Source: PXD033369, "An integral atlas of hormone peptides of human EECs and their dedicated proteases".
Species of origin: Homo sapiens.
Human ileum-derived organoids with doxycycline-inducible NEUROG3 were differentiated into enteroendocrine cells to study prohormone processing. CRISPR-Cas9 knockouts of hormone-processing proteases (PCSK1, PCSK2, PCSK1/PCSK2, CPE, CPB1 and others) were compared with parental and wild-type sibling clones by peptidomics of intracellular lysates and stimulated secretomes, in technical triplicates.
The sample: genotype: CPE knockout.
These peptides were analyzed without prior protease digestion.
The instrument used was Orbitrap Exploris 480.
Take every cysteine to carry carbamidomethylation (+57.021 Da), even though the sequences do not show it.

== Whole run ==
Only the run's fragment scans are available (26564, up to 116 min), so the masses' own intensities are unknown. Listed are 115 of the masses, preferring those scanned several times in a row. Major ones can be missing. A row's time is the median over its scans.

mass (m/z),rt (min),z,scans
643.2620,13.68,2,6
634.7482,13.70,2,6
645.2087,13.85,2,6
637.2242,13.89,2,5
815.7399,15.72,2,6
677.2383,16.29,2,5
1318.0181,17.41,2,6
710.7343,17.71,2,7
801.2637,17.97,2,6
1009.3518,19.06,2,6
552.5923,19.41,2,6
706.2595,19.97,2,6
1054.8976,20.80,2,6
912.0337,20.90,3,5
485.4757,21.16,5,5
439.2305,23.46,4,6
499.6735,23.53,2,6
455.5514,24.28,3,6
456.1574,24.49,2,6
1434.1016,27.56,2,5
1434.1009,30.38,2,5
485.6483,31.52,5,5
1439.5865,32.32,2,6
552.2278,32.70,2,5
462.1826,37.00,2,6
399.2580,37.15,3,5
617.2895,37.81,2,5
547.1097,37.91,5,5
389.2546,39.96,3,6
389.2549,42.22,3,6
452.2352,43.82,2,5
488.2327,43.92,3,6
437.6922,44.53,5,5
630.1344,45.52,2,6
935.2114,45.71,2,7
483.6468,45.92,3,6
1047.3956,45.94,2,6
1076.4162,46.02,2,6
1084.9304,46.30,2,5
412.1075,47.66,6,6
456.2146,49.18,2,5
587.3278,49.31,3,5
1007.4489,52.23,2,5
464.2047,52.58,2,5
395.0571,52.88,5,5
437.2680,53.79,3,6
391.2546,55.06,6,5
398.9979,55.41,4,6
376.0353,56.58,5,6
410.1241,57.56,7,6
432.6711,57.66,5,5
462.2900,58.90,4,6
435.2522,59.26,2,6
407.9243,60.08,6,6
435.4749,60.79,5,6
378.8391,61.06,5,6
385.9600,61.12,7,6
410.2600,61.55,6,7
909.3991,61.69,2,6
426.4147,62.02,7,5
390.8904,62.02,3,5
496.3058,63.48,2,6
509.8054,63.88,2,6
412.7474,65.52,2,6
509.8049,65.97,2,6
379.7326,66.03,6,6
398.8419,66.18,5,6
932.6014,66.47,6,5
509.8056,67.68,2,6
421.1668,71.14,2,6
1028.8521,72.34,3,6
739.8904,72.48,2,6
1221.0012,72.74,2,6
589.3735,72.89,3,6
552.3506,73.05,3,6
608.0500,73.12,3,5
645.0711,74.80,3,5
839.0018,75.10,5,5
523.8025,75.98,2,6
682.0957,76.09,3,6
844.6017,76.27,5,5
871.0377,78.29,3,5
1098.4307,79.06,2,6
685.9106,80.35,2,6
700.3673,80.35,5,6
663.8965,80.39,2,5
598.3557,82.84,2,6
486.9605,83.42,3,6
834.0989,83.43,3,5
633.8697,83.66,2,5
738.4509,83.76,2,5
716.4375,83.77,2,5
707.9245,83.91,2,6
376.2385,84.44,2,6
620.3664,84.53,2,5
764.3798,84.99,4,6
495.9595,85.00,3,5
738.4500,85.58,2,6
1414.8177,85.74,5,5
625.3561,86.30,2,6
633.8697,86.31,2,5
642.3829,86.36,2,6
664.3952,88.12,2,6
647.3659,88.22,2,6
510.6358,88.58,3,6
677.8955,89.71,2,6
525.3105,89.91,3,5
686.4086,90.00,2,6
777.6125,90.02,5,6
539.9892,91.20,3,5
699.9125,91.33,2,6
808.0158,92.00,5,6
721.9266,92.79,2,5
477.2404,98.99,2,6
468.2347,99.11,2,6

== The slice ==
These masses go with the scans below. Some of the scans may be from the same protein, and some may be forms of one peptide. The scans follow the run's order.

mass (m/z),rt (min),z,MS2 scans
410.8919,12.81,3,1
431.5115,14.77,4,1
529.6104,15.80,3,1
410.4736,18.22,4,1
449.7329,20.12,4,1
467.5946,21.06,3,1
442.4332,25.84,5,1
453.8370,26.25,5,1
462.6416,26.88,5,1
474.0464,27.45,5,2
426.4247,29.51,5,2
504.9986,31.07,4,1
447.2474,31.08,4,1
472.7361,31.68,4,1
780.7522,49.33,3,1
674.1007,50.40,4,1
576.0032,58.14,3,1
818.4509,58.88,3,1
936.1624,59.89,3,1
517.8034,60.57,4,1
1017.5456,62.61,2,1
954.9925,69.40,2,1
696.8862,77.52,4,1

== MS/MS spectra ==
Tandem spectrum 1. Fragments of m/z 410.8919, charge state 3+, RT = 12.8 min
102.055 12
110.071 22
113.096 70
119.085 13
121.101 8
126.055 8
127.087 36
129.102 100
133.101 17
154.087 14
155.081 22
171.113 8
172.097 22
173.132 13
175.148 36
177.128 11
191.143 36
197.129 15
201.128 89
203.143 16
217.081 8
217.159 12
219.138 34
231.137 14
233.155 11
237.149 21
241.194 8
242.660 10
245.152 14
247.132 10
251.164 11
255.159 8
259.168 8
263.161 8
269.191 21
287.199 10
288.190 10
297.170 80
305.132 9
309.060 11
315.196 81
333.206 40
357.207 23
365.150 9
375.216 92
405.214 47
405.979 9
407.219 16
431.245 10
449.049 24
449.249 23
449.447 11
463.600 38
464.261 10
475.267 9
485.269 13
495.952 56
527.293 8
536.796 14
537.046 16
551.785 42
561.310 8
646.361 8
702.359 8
Leading candidate: KSEIAHRFKD
Reliability: 85%
From: Albumin (ALB, P02769, Bos taurus), a common contaminant
Ions assigned: imm(E) 102.055, imm(H) 110.071, precursor-NH3(3+) 405.214, b8(2+) 485.269, y9(2+) 551.785, y5 702.359

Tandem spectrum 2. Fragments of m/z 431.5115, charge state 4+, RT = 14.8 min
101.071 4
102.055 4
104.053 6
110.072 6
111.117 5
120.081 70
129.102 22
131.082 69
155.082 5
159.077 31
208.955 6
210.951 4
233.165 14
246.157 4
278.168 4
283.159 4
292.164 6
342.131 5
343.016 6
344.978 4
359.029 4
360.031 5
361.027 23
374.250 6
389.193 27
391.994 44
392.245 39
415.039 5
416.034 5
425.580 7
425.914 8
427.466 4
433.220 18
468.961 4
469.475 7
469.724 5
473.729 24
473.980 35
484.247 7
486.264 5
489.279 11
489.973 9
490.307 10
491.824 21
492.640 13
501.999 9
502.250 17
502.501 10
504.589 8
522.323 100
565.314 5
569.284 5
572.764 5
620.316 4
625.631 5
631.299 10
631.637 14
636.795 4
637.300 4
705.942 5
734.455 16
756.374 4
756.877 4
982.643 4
Leading candidate: SAPGGGSKVPQKKVKLAA
Reliability: 60%
From: Nucleophosmin (NPM1, P06748), if the peptide is right
Ions assigned: imm(Q) 101.071, a2 131.082, b2 159.077, y16(4+) 391.994, y16(4+)+i 392.245, y15(3+) 489.973, y15(3+)+i 490.307, y9(2+) 491.824, y16(3+) 522.323, y14(2+) 705.942, y15(2+) 734.455, y9 982.643

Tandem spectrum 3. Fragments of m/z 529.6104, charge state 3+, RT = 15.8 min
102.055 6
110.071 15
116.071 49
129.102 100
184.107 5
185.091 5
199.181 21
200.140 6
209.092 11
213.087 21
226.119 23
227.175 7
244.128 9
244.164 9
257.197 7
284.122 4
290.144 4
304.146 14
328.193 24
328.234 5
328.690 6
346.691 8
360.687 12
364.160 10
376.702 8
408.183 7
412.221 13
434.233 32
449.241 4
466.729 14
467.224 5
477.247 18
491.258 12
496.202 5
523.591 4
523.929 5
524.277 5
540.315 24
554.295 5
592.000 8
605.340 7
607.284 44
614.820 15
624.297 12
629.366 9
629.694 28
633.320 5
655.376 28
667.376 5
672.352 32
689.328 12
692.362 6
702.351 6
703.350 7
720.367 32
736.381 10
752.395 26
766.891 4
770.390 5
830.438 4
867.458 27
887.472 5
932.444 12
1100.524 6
Leading candidate: DKPEHIPDPDAKKP
Reliability: 98%
From: Calreticulin (CALR, P27797)
Ions assigned: imm(E) 102.055, imm(H) 110.071, y1 116.071, internal PD-CO 185.091, internal AK 200.140, internal PD 213.087, b2-H2O 226.119, b2 244.128, y2 244.164, internal KK 257.197, internal PDA 284.122, b5(2+) 304.146, y6(2+) 328.193, internal AKK 328.234, b6(2+) 360.687, internal PEH 364.160, y7-H2O(2+) 376.702, internal PDAK 412.221, y8(2+) 434.233, b8(2+) 466.729, internal PEHI 477.247, internal PDPDA 496.202, y5-H2O 540.315, b5 607.284, y11-H2O(2+) 614.820, internal PDPDAK 624.297, y6 655.376, y12(2+) 672.352, internal PEHIPD 689.328, b6-H2O 702.351, b6 720.367, b13(2+) 736.381, y7-H2O 752.395, y8 867.458, b8 932.444

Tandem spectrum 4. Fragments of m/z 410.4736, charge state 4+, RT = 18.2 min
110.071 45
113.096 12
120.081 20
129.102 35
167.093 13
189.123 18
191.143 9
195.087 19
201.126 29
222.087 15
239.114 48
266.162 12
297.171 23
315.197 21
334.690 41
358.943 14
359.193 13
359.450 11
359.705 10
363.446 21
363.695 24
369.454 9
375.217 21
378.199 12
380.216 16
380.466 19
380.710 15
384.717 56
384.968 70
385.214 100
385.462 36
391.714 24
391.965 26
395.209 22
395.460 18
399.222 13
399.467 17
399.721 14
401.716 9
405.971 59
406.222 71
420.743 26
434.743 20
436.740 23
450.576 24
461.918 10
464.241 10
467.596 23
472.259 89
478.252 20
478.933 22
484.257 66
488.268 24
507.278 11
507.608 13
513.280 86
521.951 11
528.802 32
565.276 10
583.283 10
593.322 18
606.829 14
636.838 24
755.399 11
Leading candidate: THKSEIAHRFKDLG
Reliability: 99%
From: Albumin (ALB, P02769, Bos taurus), a common contaminant
Ions assigned: imm(H) 110.071, imm(F) 120.081, y2 189.123, b2 239.114, y13(4+) 385.214, y13(4+)+i 385.462, precursor-H2O(4+) 405.971, precursor-H2O(4+)+i 406.222, y7(2+) 436.740, y12(3+) 467.596, y8(2+) 472.259, b12(3+) 484.257, y13(3+) 513.280, b13(3+) 521.951, y9(2+) 528.802, b5-H2O 565.276, b5 583.283, y10(2+) 593.322, y11(2+) 636.838

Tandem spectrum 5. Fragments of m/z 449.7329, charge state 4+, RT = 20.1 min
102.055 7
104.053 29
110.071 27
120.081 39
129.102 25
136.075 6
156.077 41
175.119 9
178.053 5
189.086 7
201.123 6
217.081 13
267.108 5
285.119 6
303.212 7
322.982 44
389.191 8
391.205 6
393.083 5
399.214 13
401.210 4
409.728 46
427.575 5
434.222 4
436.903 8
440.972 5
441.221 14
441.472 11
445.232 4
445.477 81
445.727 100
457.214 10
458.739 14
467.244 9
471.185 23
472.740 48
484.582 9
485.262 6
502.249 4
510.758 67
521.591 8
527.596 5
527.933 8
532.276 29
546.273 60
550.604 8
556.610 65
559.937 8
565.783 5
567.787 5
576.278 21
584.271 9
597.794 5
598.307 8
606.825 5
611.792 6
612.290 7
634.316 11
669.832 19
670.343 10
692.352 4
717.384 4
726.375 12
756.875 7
Leading candidate: KSEIAHRFKDLGEEH
Reliability: 99%
From: Albumin (ALB, P02769, Bos taurus), a common contaminant
Ions assigned: imm(E) 102.055, imm(H) 110.071, imm(F) 120.081, y1 156.077, y2-H2O 267.108, y2 285.119, precursor-H2O(4+) 445.232, precursor-NH3(4+) 445.477, precursor-NH3(4+)+i 445.727, y4 471.185, y12(3+) 484.582, b8(2+) 485.262, y13(3+) 527.596, y13(3+)+i 527.933, y14(3+) 556.610, y9(2+) 565.783, y5 584.271, b10-NH3(2+) 598.307, b10(2+) 606.825, y10(2+) 634.316, y11(2+) 669.832, y12(2+) 726.375

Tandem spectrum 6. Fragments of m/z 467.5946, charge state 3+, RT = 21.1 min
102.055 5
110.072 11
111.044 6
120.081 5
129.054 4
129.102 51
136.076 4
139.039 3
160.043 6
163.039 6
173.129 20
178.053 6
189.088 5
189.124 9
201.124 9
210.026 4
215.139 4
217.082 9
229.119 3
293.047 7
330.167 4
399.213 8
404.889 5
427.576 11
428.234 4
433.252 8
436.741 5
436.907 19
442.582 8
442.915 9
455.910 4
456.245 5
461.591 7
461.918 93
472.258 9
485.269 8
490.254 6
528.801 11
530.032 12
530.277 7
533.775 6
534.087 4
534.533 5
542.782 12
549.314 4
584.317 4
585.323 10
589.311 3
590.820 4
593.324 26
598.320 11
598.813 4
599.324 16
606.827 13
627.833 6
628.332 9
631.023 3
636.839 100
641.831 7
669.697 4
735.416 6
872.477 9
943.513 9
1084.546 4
Against scan 1, this peptide measures about 170.11 Da heavier. Recurring here: that scan's b8(2+). Moved by the same mass, divided by the ion's charge: that scan's y5 to 872.477 (y7 here), y9(2+) to 636.839 (y11(2+) here).
Leading candidate: KSEIAHRFKDLG
Reliability: 99%
From: Albumin (ALB, P02769, Bos taurus), a common contaminant
Ions assigned: imm(E) 102.055, imm(H) 110.072, imm(F) 120.081, internal SE-CO 189.088, y2 189.124, internal DL-CO 201.124, internal SE 217.082, internal DL 229.119, internal SEI 330.167, y7-NH3(2+) 428.234, y7(2+) 436.741, precursor-H2O(3+) 461.591, precursor-NH3(3+) 461.918, y8(2+) 472.258, b8(2+) 485.269, y9(2+) 528.801, b9(2+) 549.314, y10-H2O(2+) 584.317, y10(2+) 593.324, b10-NH3(2+) 598.320, b10(2+) 606.827, y11-H2O(2+) 627.833, y11-NH3(2+) 628.332, y11(2+) 636.839, y6 735.416, y7 872.477, y8 943.513

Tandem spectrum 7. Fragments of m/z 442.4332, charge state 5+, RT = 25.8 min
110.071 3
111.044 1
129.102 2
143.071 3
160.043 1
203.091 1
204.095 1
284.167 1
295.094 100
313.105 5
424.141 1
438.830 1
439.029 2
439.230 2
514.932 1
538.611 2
Leading candidate: HKSEIAHRFKDLGEEHFK
Reliability: 60%
From: Albumin (ALB, P02769, Bos taurus), a common contaminant, if the peptide is right
Ions assigned: imm(H) 110.071, y1-H2O 129.102, precursor-H2O(5+) 438.830, precursor-NH3(5+) 439.029, precursor-NH3(5+)+i 439.230, y12(3+) 514.932, y13(3+) 538.611

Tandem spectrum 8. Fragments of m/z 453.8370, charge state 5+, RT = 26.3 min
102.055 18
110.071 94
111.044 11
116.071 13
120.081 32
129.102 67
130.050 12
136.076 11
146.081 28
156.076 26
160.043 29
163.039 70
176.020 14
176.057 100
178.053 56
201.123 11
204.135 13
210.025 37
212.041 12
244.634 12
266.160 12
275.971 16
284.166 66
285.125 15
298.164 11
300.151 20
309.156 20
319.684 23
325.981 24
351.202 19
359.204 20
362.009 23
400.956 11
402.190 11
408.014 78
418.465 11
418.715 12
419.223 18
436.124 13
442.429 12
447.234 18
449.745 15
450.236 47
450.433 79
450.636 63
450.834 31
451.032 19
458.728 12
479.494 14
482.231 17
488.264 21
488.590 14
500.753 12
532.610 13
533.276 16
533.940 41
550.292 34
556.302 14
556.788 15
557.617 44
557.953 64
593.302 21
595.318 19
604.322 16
Leading candidate: HKSEIAHRFKDLGEEHFKG
Reliability: 99%
From: Albumin (ALB, P02769, Bos taurus), a common contaminant
Ions assigned: imm(E) 102.055, imm(H) 110.071, imm(F) 120.081, y2 204.135, y4(2+) 244.634, b2 266.160, b5(2+) 298.164, y5-H2O(2+) 300.151, y5(2+) 309.156, y3 351.202, y7(2+) 402.190, precursor-H2O(5+) 450.236, precursor-NH3(5+) 450.433, precursor-NH3(5+)+i 450.636, precursor-NH3(5+)+2i 450.834, precursor-NH3(5+)+3i 451.032, y8(2+) 458.728, b4 482.231, y4 488.264, y13(3+) 533.940, b14(3+) 550.292, y14(3+) 557.617, y14(3+)+i 557.953, b15(3+) 593.302, b5 595.318

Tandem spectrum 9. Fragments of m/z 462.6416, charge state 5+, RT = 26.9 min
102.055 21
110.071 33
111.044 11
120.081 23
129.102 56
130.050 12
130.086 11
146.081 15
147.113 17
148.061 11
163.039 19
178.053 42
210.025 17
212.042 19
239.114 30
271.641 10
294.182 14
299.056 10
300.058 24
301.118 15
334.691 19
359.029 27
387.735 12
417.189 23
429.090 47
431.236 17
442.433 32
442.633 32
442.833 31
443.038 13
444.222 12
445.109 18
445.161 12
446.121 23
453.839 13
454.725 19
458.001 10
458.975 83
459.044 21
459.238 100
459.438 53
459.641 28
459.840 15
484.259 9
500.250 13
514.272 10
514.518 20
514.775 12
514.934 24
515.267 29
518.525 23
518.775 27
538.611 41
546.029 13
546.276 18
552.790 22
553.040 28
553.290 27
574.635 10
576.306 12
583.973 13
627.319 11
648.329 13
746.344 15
Leading candidate: THKSEIAHRFKDLGEEHFK
Reliability: 99%
From: Albumin (ALB, P02769, Bos taurus), a common contaminant
Ions assigned: imm(E) 102.055, imm(H) 110.071, imm(F) 120.081, y1-H2O 129.102, y1-NH3 130.086, y1 147.113, b2 239.114, y4-H2O(2+) 271.641, y2 294.182, y3 431.236, y18(5+) 442.433, y18(5+)+i 442.633, y18(5+)+2i 442.833, b8-NH3(2+) 444.222, precursor-H2O(5+) 459.044, precursor-NH3(5+) 459.238, precursor-NH3(5+)+i 459.438, precursor-NH3(5+)+2i 459.641, precursor-NH3(5+)+3i 459.840, b12(3+) 484.259, y12(3+) 514.934, y12(3+)+i 515.267, y13(3+) 538.611, y14(3+) 576.306, b15(3+) 583.973, y16(3+) 648.329, y6 746.344

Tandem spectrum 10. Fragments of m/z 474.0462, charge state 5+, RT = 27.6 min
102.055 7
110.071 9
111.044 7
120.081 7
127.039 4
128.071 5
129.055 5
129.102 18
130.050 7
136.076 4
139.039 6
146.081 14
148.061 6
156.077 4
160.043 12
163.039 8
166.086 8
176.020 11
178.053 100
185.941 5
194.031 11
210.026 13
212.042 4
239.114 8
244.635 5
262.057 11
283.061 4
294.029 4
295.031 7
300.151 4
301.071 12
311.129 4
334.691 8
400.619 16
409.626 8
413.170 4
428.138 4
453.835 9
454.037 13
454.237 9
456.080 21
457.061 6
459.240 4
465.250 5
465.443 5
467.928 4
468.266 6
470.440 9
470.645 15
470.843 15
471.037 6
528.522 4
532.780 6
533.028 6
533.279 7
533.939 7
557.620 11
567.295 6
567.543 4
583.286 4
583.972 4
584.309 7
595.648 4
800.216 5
Compared with scan 9, this peptide measures about 57.02 Da heavier. Shared peaks include scan 9's b2 and b15(3+). Moved by the same mass, divided by the ion's charge: that scan's y12(3+) to 533.939 (y13(3+) here), y13(3+) to 557.620 (y14(3+) here), y18(5+) to 453.835 (y19(5+) here).
Leading candidate: THKSEIAHRFKDLGEEHFKG
Reliability: 90%
From: Albumin (ALB, P02769, Bos taurus), a common contaminant
Ions assigned: imm(E) 102.055, imm(H) 110.071, imm(F) 120.081, b2 239.114, y4(2+) 244.635, y5-H2O(2+) 300.151, y19(5+) 453.835, y19(5+)+i 454.037, b4 454.237, precursor-H2O(5+) 470.440, precursor-NH3(5+) 470.645, precursor-NH3(5+)+i 470.843, y13(3+) 533.939, y14(3+) 557.620, b5 583.286, b15(3+) 583.972, b15(3+)+i 584.309

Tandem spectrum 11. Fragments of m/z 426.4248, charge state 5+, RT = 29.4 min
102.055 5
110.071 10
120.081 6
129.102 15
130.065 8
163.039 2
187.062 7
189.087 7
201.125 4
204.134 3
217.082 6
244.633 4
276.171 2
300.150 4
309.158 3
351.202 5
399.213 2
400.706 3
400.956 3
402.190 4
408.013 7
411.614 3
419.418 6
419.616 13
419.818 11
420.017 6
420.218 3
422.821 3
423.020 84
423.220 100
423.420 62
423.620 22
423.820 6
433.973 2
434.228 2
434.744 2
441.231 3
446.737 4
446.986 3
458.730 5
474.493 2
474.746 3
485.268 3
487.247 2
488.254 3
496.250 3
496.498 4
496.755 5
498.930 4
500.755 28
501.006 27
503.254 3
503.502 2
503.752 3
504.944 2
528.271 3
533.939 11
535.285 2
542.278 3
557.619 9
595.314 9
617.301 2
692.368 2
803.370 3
Compared with scan 8, this peptide measures about 137.06 Da lighter. Shared peaks include that scan's y3, y4, y4(2+), y5(2+), y7(2+), y8(2+), y13(3+) and y14(3+).
Leading candidate: KSEIAHRFKDLGEEHFKG
Reliability: 99%
From: Albumin (ALB, P02769, Bos taurus), a common contaminant
Ions assigned: imm(E) 102.055, imm(H) 110.071, imm(F) 120.081, y2 204.134, y4(2+) 244.633, y5-H2O(2+) 300.150, y5(2+) 309.158, y3 351.202, y7(2+) 402.190, precursor-H2O(5+) 422.821, precursor-NH3(5+) 423.020, precursor-NH3(5+)+i 423.220, precursor-NH3(5+)+2i 423.420, precursor-NH3(5+)+3i 423.620, b4-NH3 441.231, y8(2+) 458.730, b8(2+) 485.268, y4 488.254, y13(3+) 533.939, y14(3+) 557.619, y15(3+) 595.314, y5 617.301, y7 803.370

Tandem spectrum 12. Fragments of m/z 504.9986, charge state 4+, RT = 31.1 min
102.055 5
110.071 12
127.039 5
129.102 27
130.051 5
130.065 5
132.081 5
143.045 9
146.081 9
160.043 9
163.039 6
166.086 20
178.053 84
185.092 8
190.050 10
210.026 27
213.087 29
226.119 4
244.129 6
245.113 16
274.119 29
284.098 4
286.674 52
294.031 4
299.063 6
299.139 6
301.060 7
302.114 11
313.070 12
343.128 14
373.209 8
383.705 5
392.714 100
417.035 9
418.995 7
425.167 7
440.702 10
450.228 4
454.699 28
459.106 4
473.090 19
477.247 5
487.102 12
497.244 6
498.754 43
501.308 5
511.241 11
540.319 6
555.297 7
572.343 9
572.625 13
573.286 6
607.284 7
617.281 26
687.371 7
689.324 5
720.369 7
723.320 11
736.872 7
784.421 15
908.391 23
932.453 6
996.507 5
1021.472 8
Leading candidate: DWDKPEHIPDPDAKKPE
Reliability: 99%
From: Calreticulin (CALR, P27797)
Ions assigned: imm(E) 102.055, imm(H) 110.071, y1-H2O 130.051, internal PD-CO 185.092, internal PD 213.087, internal DK 244.129, y2 245.113, a2 274.119, y5(2+) 286.674, b2 302.114, y3 373.209, y7-H2O(2+) 383.705, y7(2+) 392.714, internal PDPD 425.167, y8(2+) 450.228, b7(2+) 454.699, internal PEHI 477.247, y9(2+) 498.754, y4 501.308, b8(2+) 511.241, y10(2+) 555.297, y5 572.343, y15(3+) 572.625, b10(2+) 617.281, y6 687.371, internal PEHIPD 689.324, b12(2+) 723.320, y13(2+) 736.872, y7 784.421, b7 908.391, y9 996.507, b8 1021.472

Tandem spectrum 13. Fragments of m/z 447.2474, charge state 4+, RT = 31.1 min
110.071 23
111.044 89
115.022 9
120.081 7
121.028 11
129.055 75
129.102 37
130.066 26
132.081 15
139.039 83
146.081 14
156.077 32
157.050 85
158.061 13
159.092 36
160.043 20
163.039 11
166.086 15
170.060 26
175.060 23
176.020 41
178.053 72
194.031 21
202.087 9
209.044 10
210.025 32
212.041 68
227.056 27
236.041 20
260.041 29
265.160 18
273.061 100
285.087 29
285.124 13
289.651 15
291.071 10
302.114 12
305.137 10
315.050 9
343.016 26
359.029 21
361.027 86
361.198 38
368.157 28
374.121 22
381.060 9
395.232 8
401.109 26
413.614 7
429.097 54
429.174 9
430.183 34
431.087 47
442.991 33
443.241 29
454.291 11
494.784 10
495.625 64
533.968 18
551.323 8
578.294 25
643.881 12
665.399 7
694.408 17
Leading candidate: WDPTGKIGPKKPLPDH
Reliability: 99%
From: Small ribosomal subunit protein uS3 (RPS3, P23396)
Ions assigned: imm(H) 110.071, y1 156.077, imm(W) 159.092, y5(2+) 289.651, b2 302.114, y3 368.157, precursor-NH3(4+) 442.991, precursor-NH3(4+)+i 443.241, y9(2+) 494.784, y14(3+) 495.625, y15(3+) 533.968, y10(2+) 551.323, y5 578.294, y12(2+) 643.881, y13(2+) 694.408

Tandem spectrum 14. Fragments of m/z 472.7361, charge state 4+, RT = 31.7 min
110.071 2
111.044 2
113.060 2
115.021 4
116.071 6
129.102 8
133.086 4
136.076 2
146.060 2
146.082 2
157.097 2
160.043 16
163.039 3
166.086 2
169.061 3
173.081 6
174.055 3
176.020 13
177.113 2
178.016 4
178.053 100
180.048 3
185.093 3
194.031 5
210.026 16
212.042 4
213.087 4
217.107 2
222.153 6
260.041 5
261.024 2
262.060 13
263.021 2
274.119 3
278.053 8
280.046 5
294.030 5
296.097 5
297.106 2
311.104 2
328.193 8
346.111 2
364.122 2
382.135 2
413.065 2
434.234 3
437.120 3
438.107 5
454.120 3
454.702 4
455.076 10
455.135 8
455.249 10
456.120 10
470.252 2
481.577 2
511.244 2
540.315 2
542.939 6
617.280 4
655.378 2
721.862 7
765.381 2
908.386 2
Against scan 12, the neutral mass is about 129.05 Da lighter. Shared peaks include that scan's b7, b7(2+), b8(2+) and b10(2+). Moved by the same mass, divided by the ion's charge: scan 12's y5(2+) to 222.153 (y4(2+) here), y7 to 655.378 (y6 here), y7(2+) to 328.193 (y6(2+) here), y9(2+) to 434.234 (y8(2+) here).
Leading candidate: DWDKPEHIPDPDAKKP
Reliability: 90%
From: Calreticulin (CALR, P27797)
Ions assigned: imm(H) 110.071, y1 116.071, y4(2+) 222.153, a2 274.119, y6(2+) 328.193, y8(2+) 434.234, b7(2+) 454.702, b8(2+) 511.244, y5-H2O 540.315, b10(2+) 617.280, y6 655.378, b7 908.386

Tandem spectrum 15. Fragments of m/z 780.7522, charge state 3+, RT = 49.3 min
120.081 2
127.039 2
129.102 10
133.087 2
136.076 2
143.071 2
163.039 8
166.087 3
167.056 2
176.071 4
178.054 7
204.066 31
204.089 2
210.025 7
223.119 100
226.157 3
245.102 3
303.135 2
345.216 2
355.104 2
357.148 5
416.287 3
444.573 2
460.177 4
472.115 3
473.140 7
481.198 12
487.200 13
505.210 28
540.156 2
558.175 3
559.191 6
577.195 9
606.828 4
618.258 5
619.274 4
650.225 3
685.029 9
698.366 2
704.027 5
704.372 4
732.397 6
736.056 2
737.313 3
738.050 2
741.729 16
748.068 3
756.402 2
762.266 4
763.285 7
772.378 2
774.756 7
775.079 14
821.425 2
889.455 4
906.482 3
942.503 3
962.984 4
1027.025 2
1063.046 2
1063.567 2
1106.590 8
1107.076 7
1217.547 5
Relative to scan 5, this peptide measures about 544.33 Da heavier. Shared peaks include scan 5's b10(2+). Shifted by that mass, divided by the ion's charge: that scan's y10(2+) to 906.482 (y15(2+) here), y14(3+) to 738.050 (y19(3+) here).
Leading candidate: KSEIAHRFKDLGEEHFKGLV
Reliability: 90%
From: Albumin (ALB, P02769, Bos taurus), a common contaminant
Ions assigned: imm(F) 120.081, y4 416.287, b10(2+) 606.828, y19(3+) 738.050, b13(2+) 756.402, precursor-H2O(3+) 774.756, precursor-NH3(3+) 775.079, b15(2+) 889.455, y15(2+) 906.482, b16(2+) 962.984, b17(2+) 1027.025, y19(2+) 1106.590

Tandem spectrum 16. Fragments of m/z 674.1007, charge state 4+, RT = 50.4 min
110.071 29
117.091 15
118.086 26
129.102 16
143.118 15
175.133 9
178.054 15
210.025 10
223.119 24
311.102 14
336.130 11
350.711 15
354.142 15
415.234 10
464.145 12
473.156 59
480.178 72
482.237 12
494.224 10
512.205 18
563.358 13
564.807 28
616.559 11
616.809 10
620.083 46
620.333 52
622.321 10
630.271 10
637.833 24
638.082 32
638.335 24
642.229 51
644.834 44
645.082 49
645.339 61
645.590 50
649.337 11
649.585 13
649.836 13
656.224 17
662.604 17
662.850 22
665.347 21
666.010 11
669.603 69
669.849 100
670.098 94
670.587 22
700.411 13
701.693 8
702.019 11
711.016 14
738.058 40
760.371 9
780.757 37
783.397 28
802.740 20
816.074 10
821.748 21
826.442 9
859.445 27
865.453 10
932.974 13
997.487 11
Compared with scan 15, this peptide measures about 353.14 Da heavier. The peaks in common include scan 15's y19(3+). Moved by the same mass, divided by the ion's charge: that scan's b10(2+) to 783.397 (b13(2+) here), b13(2+) to 932.974 (b16(2+) here).
Leading candidate: DTHKSEIAHRFKDLGEEHFKGLV
Reliability: 99%
From: Albumin (ALB, P02769, Bos taurus), a common contaminant
Ions assigned: imm(H) 110.071, y1 118.086, b3-H2O 336.130, y6(2+) 350.711, b3 354.142, y7(2+) 415.234, b4 482.237, y5 563.358, y10(2+) 564.807, y21(4+) 620.083, y21(4+)+i 620.333, y11(2+) 622.321, precursor-H2O(4+) 669.603, precursor-NH3(4+) 669.849, precursor-NH3(4+)+i 670.098, y6 700.411, b18(3+) 711.016, y19(3+) 738.058, y20(3+) 780.757, b13(2+) 783.397, b20(3+) 802.740, b21(3+) 821.748, y21(3+) 826.442, b22(3+) 859.445, b16(2+) 932.974, b17(2+) 997.487

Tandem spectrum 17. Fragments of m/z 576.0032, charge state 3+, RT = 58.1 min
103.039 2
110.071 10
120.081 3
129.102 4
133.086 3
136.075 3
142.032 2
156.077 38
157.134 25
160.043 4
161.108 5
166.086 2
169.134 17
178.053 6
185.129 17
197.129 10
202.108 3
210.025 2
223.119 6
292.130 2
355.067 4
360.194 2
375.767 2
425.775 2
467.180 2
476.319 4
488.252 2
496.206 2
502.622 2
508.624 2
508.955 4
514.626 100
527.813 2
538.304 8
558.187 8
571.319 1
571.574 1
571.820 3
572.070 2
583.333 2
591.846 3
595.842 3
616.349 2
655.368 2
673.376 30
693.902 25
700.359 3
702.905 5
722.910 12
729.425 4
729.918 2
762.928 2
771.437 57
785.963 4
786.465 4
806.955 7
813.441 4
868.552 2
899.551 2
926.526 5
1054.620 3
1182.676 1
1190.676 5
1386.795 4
Leading candidate: LAPVYQKLLERMKH
Reliability: 99%
From: Transforming growth factor-beta-induced protein ig-h3 (TGFBI, Q15582)
Ions assigned: imm(H) 110.071, imm(Y) 136.075, y1 156.077, a2 157.134, internal PV-CO 169.134, b2 185.129, internal PV 197.129, internal YQ 292.130, internal PVY 360.194, internal PVYQ 488.252, y12(3+) 514.626, y8(2+) 527.813, y13(3+) 538.304, y4 571.319, y9-NH3(2+) 583.333, y9(2+) 591.846, internal PVYQK 616.349, y10(2+) 673.376, y5 700.359, y11(2+) 722.910, y12-NH3(2+) 762.928, y12(2+) 771.437, b13(2+) 785.963, b13(2+)+i 786.465, y13(2+) 806.955, y6 813.441, y7 926.526, y8 1054.620, y9 1182.676

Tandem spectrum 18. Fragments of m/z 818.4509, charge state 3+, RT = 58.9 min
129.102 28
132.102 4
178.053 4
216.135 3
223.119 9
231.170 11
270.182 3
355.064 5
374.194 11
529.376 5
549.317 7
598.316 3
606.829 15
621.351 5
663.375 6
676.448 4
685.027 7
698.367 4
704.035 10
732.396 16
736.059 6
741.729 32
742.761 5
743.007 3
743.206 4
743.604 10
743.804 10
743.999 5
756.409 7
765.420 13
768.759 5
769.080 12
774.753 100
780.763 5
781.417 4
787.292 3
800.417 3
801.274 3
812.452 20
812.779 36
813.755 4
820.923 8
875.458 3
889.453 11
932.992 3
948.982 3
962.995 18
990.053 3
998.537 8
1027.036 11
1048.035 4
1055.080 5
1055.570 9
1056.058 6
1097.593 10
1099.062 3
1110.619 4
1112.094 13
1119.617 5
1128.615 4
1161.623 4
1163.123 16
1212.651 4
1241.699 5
Against scan 15, the neutral mass is about 113.10 Da heavier. Shared peaks include scan 15's b10(2+), b13(2+), b15(2+), b16(2+) and b17(2+). Shifted by that mass, divided by the ion's charge: scan 15's y4 to 529.376 (y5 here), y19(2+) to 1163.123 (y20(2+) here).
Leading candidate: KSEIAHRFKDLGEEHFKGLVL
Reliability: 99%
From: Albumin (ALB, P02769, Bos taurus), a common contaminant
Ions assigned: y1 132.102, b2 216.135, y2 231.170, internal GLV 270.182, y5 529.376, b9(2+) 549.317, b10-NH3(2+) 598.316, b10(2+) 606.829, y11(2+) 621.351, b11(2+) 663.375, y6 676.448, b13(2+) 756.409, precursor-H2O(3+) 812.452, precursor-NH3(3+) 812.779, b14(2+) 820.923, b15(2+) 889.453, b16(2+) 962.995, y17(2+) 998.537, b17(2+) 1027.036, y18(2+) 1055.080, y19-H2O(2+) 1110.619, b19(2+) 1112.094, y19(2+) 1119.617, y10 1128.615, b20(2+) 1161.623, y20(2+) 1163.123, b10 1212.651, y11 1241.699

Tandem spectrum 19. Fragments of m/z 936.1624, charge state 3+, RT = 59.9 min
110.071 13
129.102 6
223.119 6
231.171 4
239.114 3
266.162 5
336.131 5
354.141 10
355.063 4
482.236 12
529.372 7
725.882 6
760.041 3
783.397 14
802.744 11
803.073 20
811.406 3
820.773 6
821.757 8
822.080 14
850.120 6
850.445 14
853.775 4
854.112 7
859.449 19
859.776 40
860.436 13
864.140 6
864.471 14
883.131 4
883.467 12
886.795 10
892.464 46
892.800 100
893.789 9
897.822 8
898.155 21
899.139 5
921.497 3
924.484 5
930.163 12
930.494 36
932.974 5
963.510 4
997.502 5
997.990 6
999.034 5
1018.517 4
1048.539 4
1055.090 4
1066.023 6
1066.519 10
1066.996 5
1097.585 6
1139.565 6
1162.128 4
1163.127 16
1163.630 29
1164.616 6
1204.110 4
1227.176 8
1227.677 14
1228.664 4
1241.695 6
Against scan 16, the neutral mass is about 113.09 Da heavier. Shared peaks include scan 16's b3, b4, b13(2+), b16(2+) and b17(2+). Shifted by that mass, divided by the ion's charge: that scan's y1 to 231.171 (y2 here), y21(3+) to 864.140 (y22(3+) here).
Leading candidate: DTHKSEIAHRFKDLGEEHFKGLVL
Reliability: 90%
From: Albumin (ALB, P02769, Bos taurus), a common contaminant
Ions assigned: imm(H) 110.071, y2 231.171, b3-H2O 336.131, b3 354.141, b4 482.236, y5 529.372, b12(2+) 725.882, b13(2+) 783.397, b7 811.406, b15-H2O(2+) 859.449, y22(3+) 864.140, y22(3+)+i 864.471, y23(3+) 897.822, y23(3+)+i 898.155, precursor-H2O(3+) 930.163, precursor-NH3(3+) 930.494, b16(2+) 932.974, b17(2+) 997.502, y18(2+) 1055.090, b18(2+) 1066.023, b18(2+)+i 1066.519, b19(2+) 1139.565, y20(2+) 1163.127, y20(2+)+i 1163.630, y21(2+) 1227.176, y21(2+)+i 1227.677, y11 1241.695

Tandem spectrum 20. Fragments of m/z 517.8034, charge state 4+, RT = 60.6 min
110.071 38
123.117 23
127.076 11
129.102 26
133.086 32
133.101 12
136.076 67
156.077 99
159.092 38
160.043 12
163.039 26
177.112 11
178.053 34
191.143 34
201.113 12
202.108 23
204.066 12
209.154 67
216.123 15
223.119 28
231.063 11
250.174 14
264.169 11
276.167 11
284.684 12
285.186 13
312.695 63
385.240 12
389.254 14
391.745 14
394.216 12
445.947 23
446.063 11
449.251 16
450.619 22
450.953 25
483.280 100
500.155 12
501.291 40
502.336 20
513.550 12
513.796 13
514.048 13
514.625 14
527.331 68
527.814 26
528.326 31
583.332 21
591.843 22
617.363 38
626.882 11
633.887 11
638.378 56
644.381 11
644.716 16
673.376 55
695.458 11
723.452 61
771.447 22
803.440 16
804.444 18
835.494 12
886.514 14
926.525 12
Compared with scan 17, this peptide measures about 342.20 Da heavier. Recurring here: scan 17's y1, y7, y8(2+), y9(2+), y10(2+) and y12(3+). Moved by the same mass: scan 17's b2 to 527.331 (b5 here).
Leading candidate: SVRLAPVYQKLLERMKH
Reliability: 90%
From: Transforming growth factor-beta-induced protein ig-h3 (TGFBI, Q15582)
Ions assigned: imm(H) 110.071, imm(Y) 136.076, y1 156.077, b5(2+) 264.169, b6(2+) 312.695, y10(3+) 449.251, precursor-NH3(4+) 513.550, y12(3+) 514.625, b5 527.331, y8(2+) 527.814, y9-NH3(2+) 583.332, y9(2+) 591.843, b16(3+) 638.378, y10(2+) 673.376, a7 695.458, b7 723.452, b8 886.514, y7 926.525

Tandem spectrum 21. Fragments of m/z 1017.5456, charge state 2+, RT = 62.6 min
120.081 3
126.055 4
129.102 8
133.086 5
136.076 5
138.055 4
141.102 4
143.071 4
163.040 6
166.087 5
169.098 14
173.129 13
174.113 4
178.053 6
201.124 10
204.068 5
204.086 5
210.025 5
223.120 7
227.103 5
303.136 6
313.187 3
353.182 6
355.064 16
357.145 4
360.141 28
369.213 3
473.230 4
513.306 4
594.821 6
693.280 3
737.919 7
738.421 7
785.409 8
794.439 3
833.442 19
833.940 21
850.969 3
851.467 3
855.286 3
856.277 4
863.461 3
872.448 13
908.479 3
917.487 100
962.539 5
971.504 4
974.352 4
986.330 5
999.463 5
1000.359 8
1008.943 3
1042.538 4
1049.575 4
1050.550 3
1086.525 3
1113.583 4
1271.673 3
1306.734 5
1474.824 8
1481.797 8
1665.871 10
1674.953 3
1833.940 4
Leading candidate: TVPAPSPLSAAAVSPSKLPED
Reliability: 99%
From: Reticulon-4 (RTN4, Q9NQC3)
Ions assigned: internal PA-CO 141.102, internal PA 169.098, a2 173.129, b2 201.124, internal PE 227.103, internal PSK 313.187, internal PAPS 353.182, y3 360.141, b4 369.213, y4 473.230, y7 785.409, y17(2+) 833.442, y17(2+)+i 833.940, y8 872.448, y19-H2O(2+) 908.479, y19(2+) 917.487, y9 971.504, y10 1042.538, y11 1113.583, y13 1271.673, y15 1481.797, y17 1665.871, b18 1674.953, y19 1833.940

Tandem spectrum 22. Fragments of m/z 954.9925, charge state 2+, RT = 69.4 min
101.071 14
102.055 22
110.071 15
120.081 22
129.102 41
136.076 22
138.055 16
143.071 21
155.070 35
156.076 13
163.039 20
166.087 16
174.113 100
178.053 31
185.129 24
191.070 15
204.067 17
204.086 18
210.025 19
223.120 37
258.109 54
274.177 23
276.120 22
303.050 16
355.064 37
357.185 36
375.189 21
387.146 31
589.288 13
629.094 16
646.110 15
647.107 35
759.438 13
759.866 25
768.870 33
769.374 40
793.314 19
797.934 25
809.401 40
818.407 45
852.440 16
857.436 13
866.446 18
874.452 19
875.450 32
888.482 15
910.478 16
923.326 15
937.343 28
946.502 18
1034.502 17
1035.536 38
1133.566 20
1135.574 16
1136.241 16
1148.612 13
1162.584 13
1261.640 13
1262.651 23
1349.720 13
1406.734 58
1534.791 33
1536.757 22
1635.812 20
Leading candidate: SSTVQGSNIFERTEVLAA
Reliability: 99%
From: Syndecan-4 (SDC4, P31431)
Ions assigned: imm(Q) 101.071, imm(E) 102.055, imm(F) 120.081, b3-H2O 258.109, y3 274.177, b3 276.120, b4 375.189, y7 759.438, b14-H2O(2+) 759.866, b14(2+) 768.870, b14(2+)+i 769.374, b15-H2O(2+) 809.401, b15(2+) 818.407, b16-NH3(2+) 866.446, y8 888.482, b17(2+) 910.478, y9 1035.536, y12 1349.720, y13 1406.734, y14 1534.791, b15 1635.812

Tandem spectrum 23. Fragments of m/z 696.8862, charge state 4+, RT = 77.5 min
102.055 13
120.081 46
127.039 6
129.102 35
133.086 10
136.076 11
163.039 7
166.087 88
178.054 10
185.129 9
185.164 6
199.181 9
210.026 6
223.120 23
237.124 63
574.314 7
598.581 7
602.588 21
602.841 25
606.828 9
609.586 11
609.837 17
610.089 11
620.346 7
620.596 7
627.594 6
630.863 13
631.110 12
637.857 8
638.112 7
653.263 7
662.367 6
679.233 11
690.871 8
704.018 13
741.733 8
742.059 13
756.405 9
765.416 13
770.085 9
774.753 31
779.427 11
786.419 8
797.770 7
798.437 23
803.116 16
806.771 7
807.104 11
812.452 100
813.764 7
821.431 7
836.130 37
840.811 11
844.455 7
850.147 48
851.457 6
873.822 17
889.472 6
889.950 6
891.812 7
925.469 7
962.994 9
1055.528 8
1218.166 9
Relative to scan 18, the neutral mass is about 331.18 Da heavier. The peaks in common include scan 18's b10(2+), b13(2+) and b16(2+).
Leading candidate: KSEIAHRFKDLGEEHFKGLVLIAF
Reliability: 90%
From: Albumin (ALB, P02769, Bos taurus), a common contaminant
Ions assigned: imm(E) 102.055, imm(F) 120.081, y1 166.087, internal IA 185.129, y2 237.124, b10(2+) 606.828, b19(3+) 741.733, b13(2+) 756.405, b20(3+) 774.753, b21(3+) 812.452, y15(2+) 844.455, b22(3+) 850.147, b23(3+) 873.822, b16(2+) 962.994, b18(2+) 1055.528, b21(2+) 1218.166

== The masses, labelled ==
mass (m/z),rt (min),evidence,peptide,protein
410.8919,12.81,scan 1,KSEIAHRFKD,"ALB of Bos taurus, a contaminant"
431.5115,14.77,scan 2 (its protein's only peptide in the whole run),SAPGGGSKVPQKKVKLAA (uncertain),"NPM1, if the peptide is right (rests on one peptide)"
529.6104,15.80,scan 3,DKPEHIPDPDAKKP,CALR
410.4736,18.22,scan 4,THKSEIAHRFKDLG,"ALB of Bos taurus, a contaminant"
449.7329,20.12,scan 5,KSEIAHRFKDLGEEH,"ALB of Bos taurus, a contaminant"
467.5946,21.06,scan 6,KSEIAHRFKDLG,"ALB of Bos taurus, a contaminant"
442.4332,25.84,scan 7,HKSEIAHRFKDLGEEHFK (uncertain),"ALB of Bos taurus, a contaminant, if the peptide is right"
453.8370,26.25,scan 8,HKSEIAHRFKDLGEEHFKG,"ALB of Bos taurus, a contaminant"
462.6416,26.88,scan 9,THKSEIAHRFKDLGEEHFK,"ALB of Bos taurus, a contaminant"
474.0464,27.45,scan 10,THKSEIAHRFKDLGEEHFKG,"ALB of Bos taurus, a contaminant"
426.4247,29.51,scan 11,KSEIAHRFKDLGEEHFKG,"ALB of Bos taurus, a contaminant"
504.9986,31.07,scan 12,DWDKPEHIPDPDAKKPE,CALR
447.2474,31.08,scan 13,WDPTGKIGPKKPLPDH,RPS3
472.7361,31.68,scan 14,DWDKPEHIPDPDAKKP,CALR
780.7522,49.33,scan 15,KSEIAHRFKDLGEEHFKGLV,"ALB of Bos taurus, a contaminant"
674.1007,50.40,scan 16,DTHKSEIAHRFKDLGEEHFKGLV,"ALB of Bos taurus, a contaminant"
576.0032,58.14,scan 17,LAPVYQKLLERMKH,TGFBI
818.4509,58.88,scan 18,KSEIAHRFKDLGEEHFKGLVL,"ALB of Bos taurus, a contaminant"
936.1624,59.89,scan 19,DTHKSEIAHRFKDLGEEHFKGLVL,"ALB of Bos taurus, a contaminant"
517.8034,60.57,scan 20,SVRLAPVYQKLLERMKH,TGFBI
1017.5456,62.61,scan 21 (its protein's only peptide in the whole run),TVPAPSPLSAAAVSPSKLPED,RTN4 (rests on one peptide)
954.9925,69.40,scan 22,SSTVQGSNIFERTEVLAA,SDC4
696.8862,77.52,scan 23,KSEIAHRFKDLGEEHFKGLVLIAF,"ALB of Bos taurus, a contaminant"

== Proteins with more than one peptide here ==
- Scans 1, 4, 5, 6, 8, 9, 10, 11, 15, 16, 18, 19 and 23: 13 peptides of Albumin (ALB, P02769, Bos taurus), a common contaminant. These scans cover residues 25-51 of its 607 residues. Scan 7 may belong here too.
- Scans 3, 12 and 14: 3 peptides of Calreticulin (CALR, P27797). These scans cover residues 235-251 of its 417 residues.
- Scans 17 and 20: 2 peptides of Transforming growth factor-beta-induced protein ig-h3 (TGFBI, Q15582). These scans cover residues 667-683 of its 683 residues.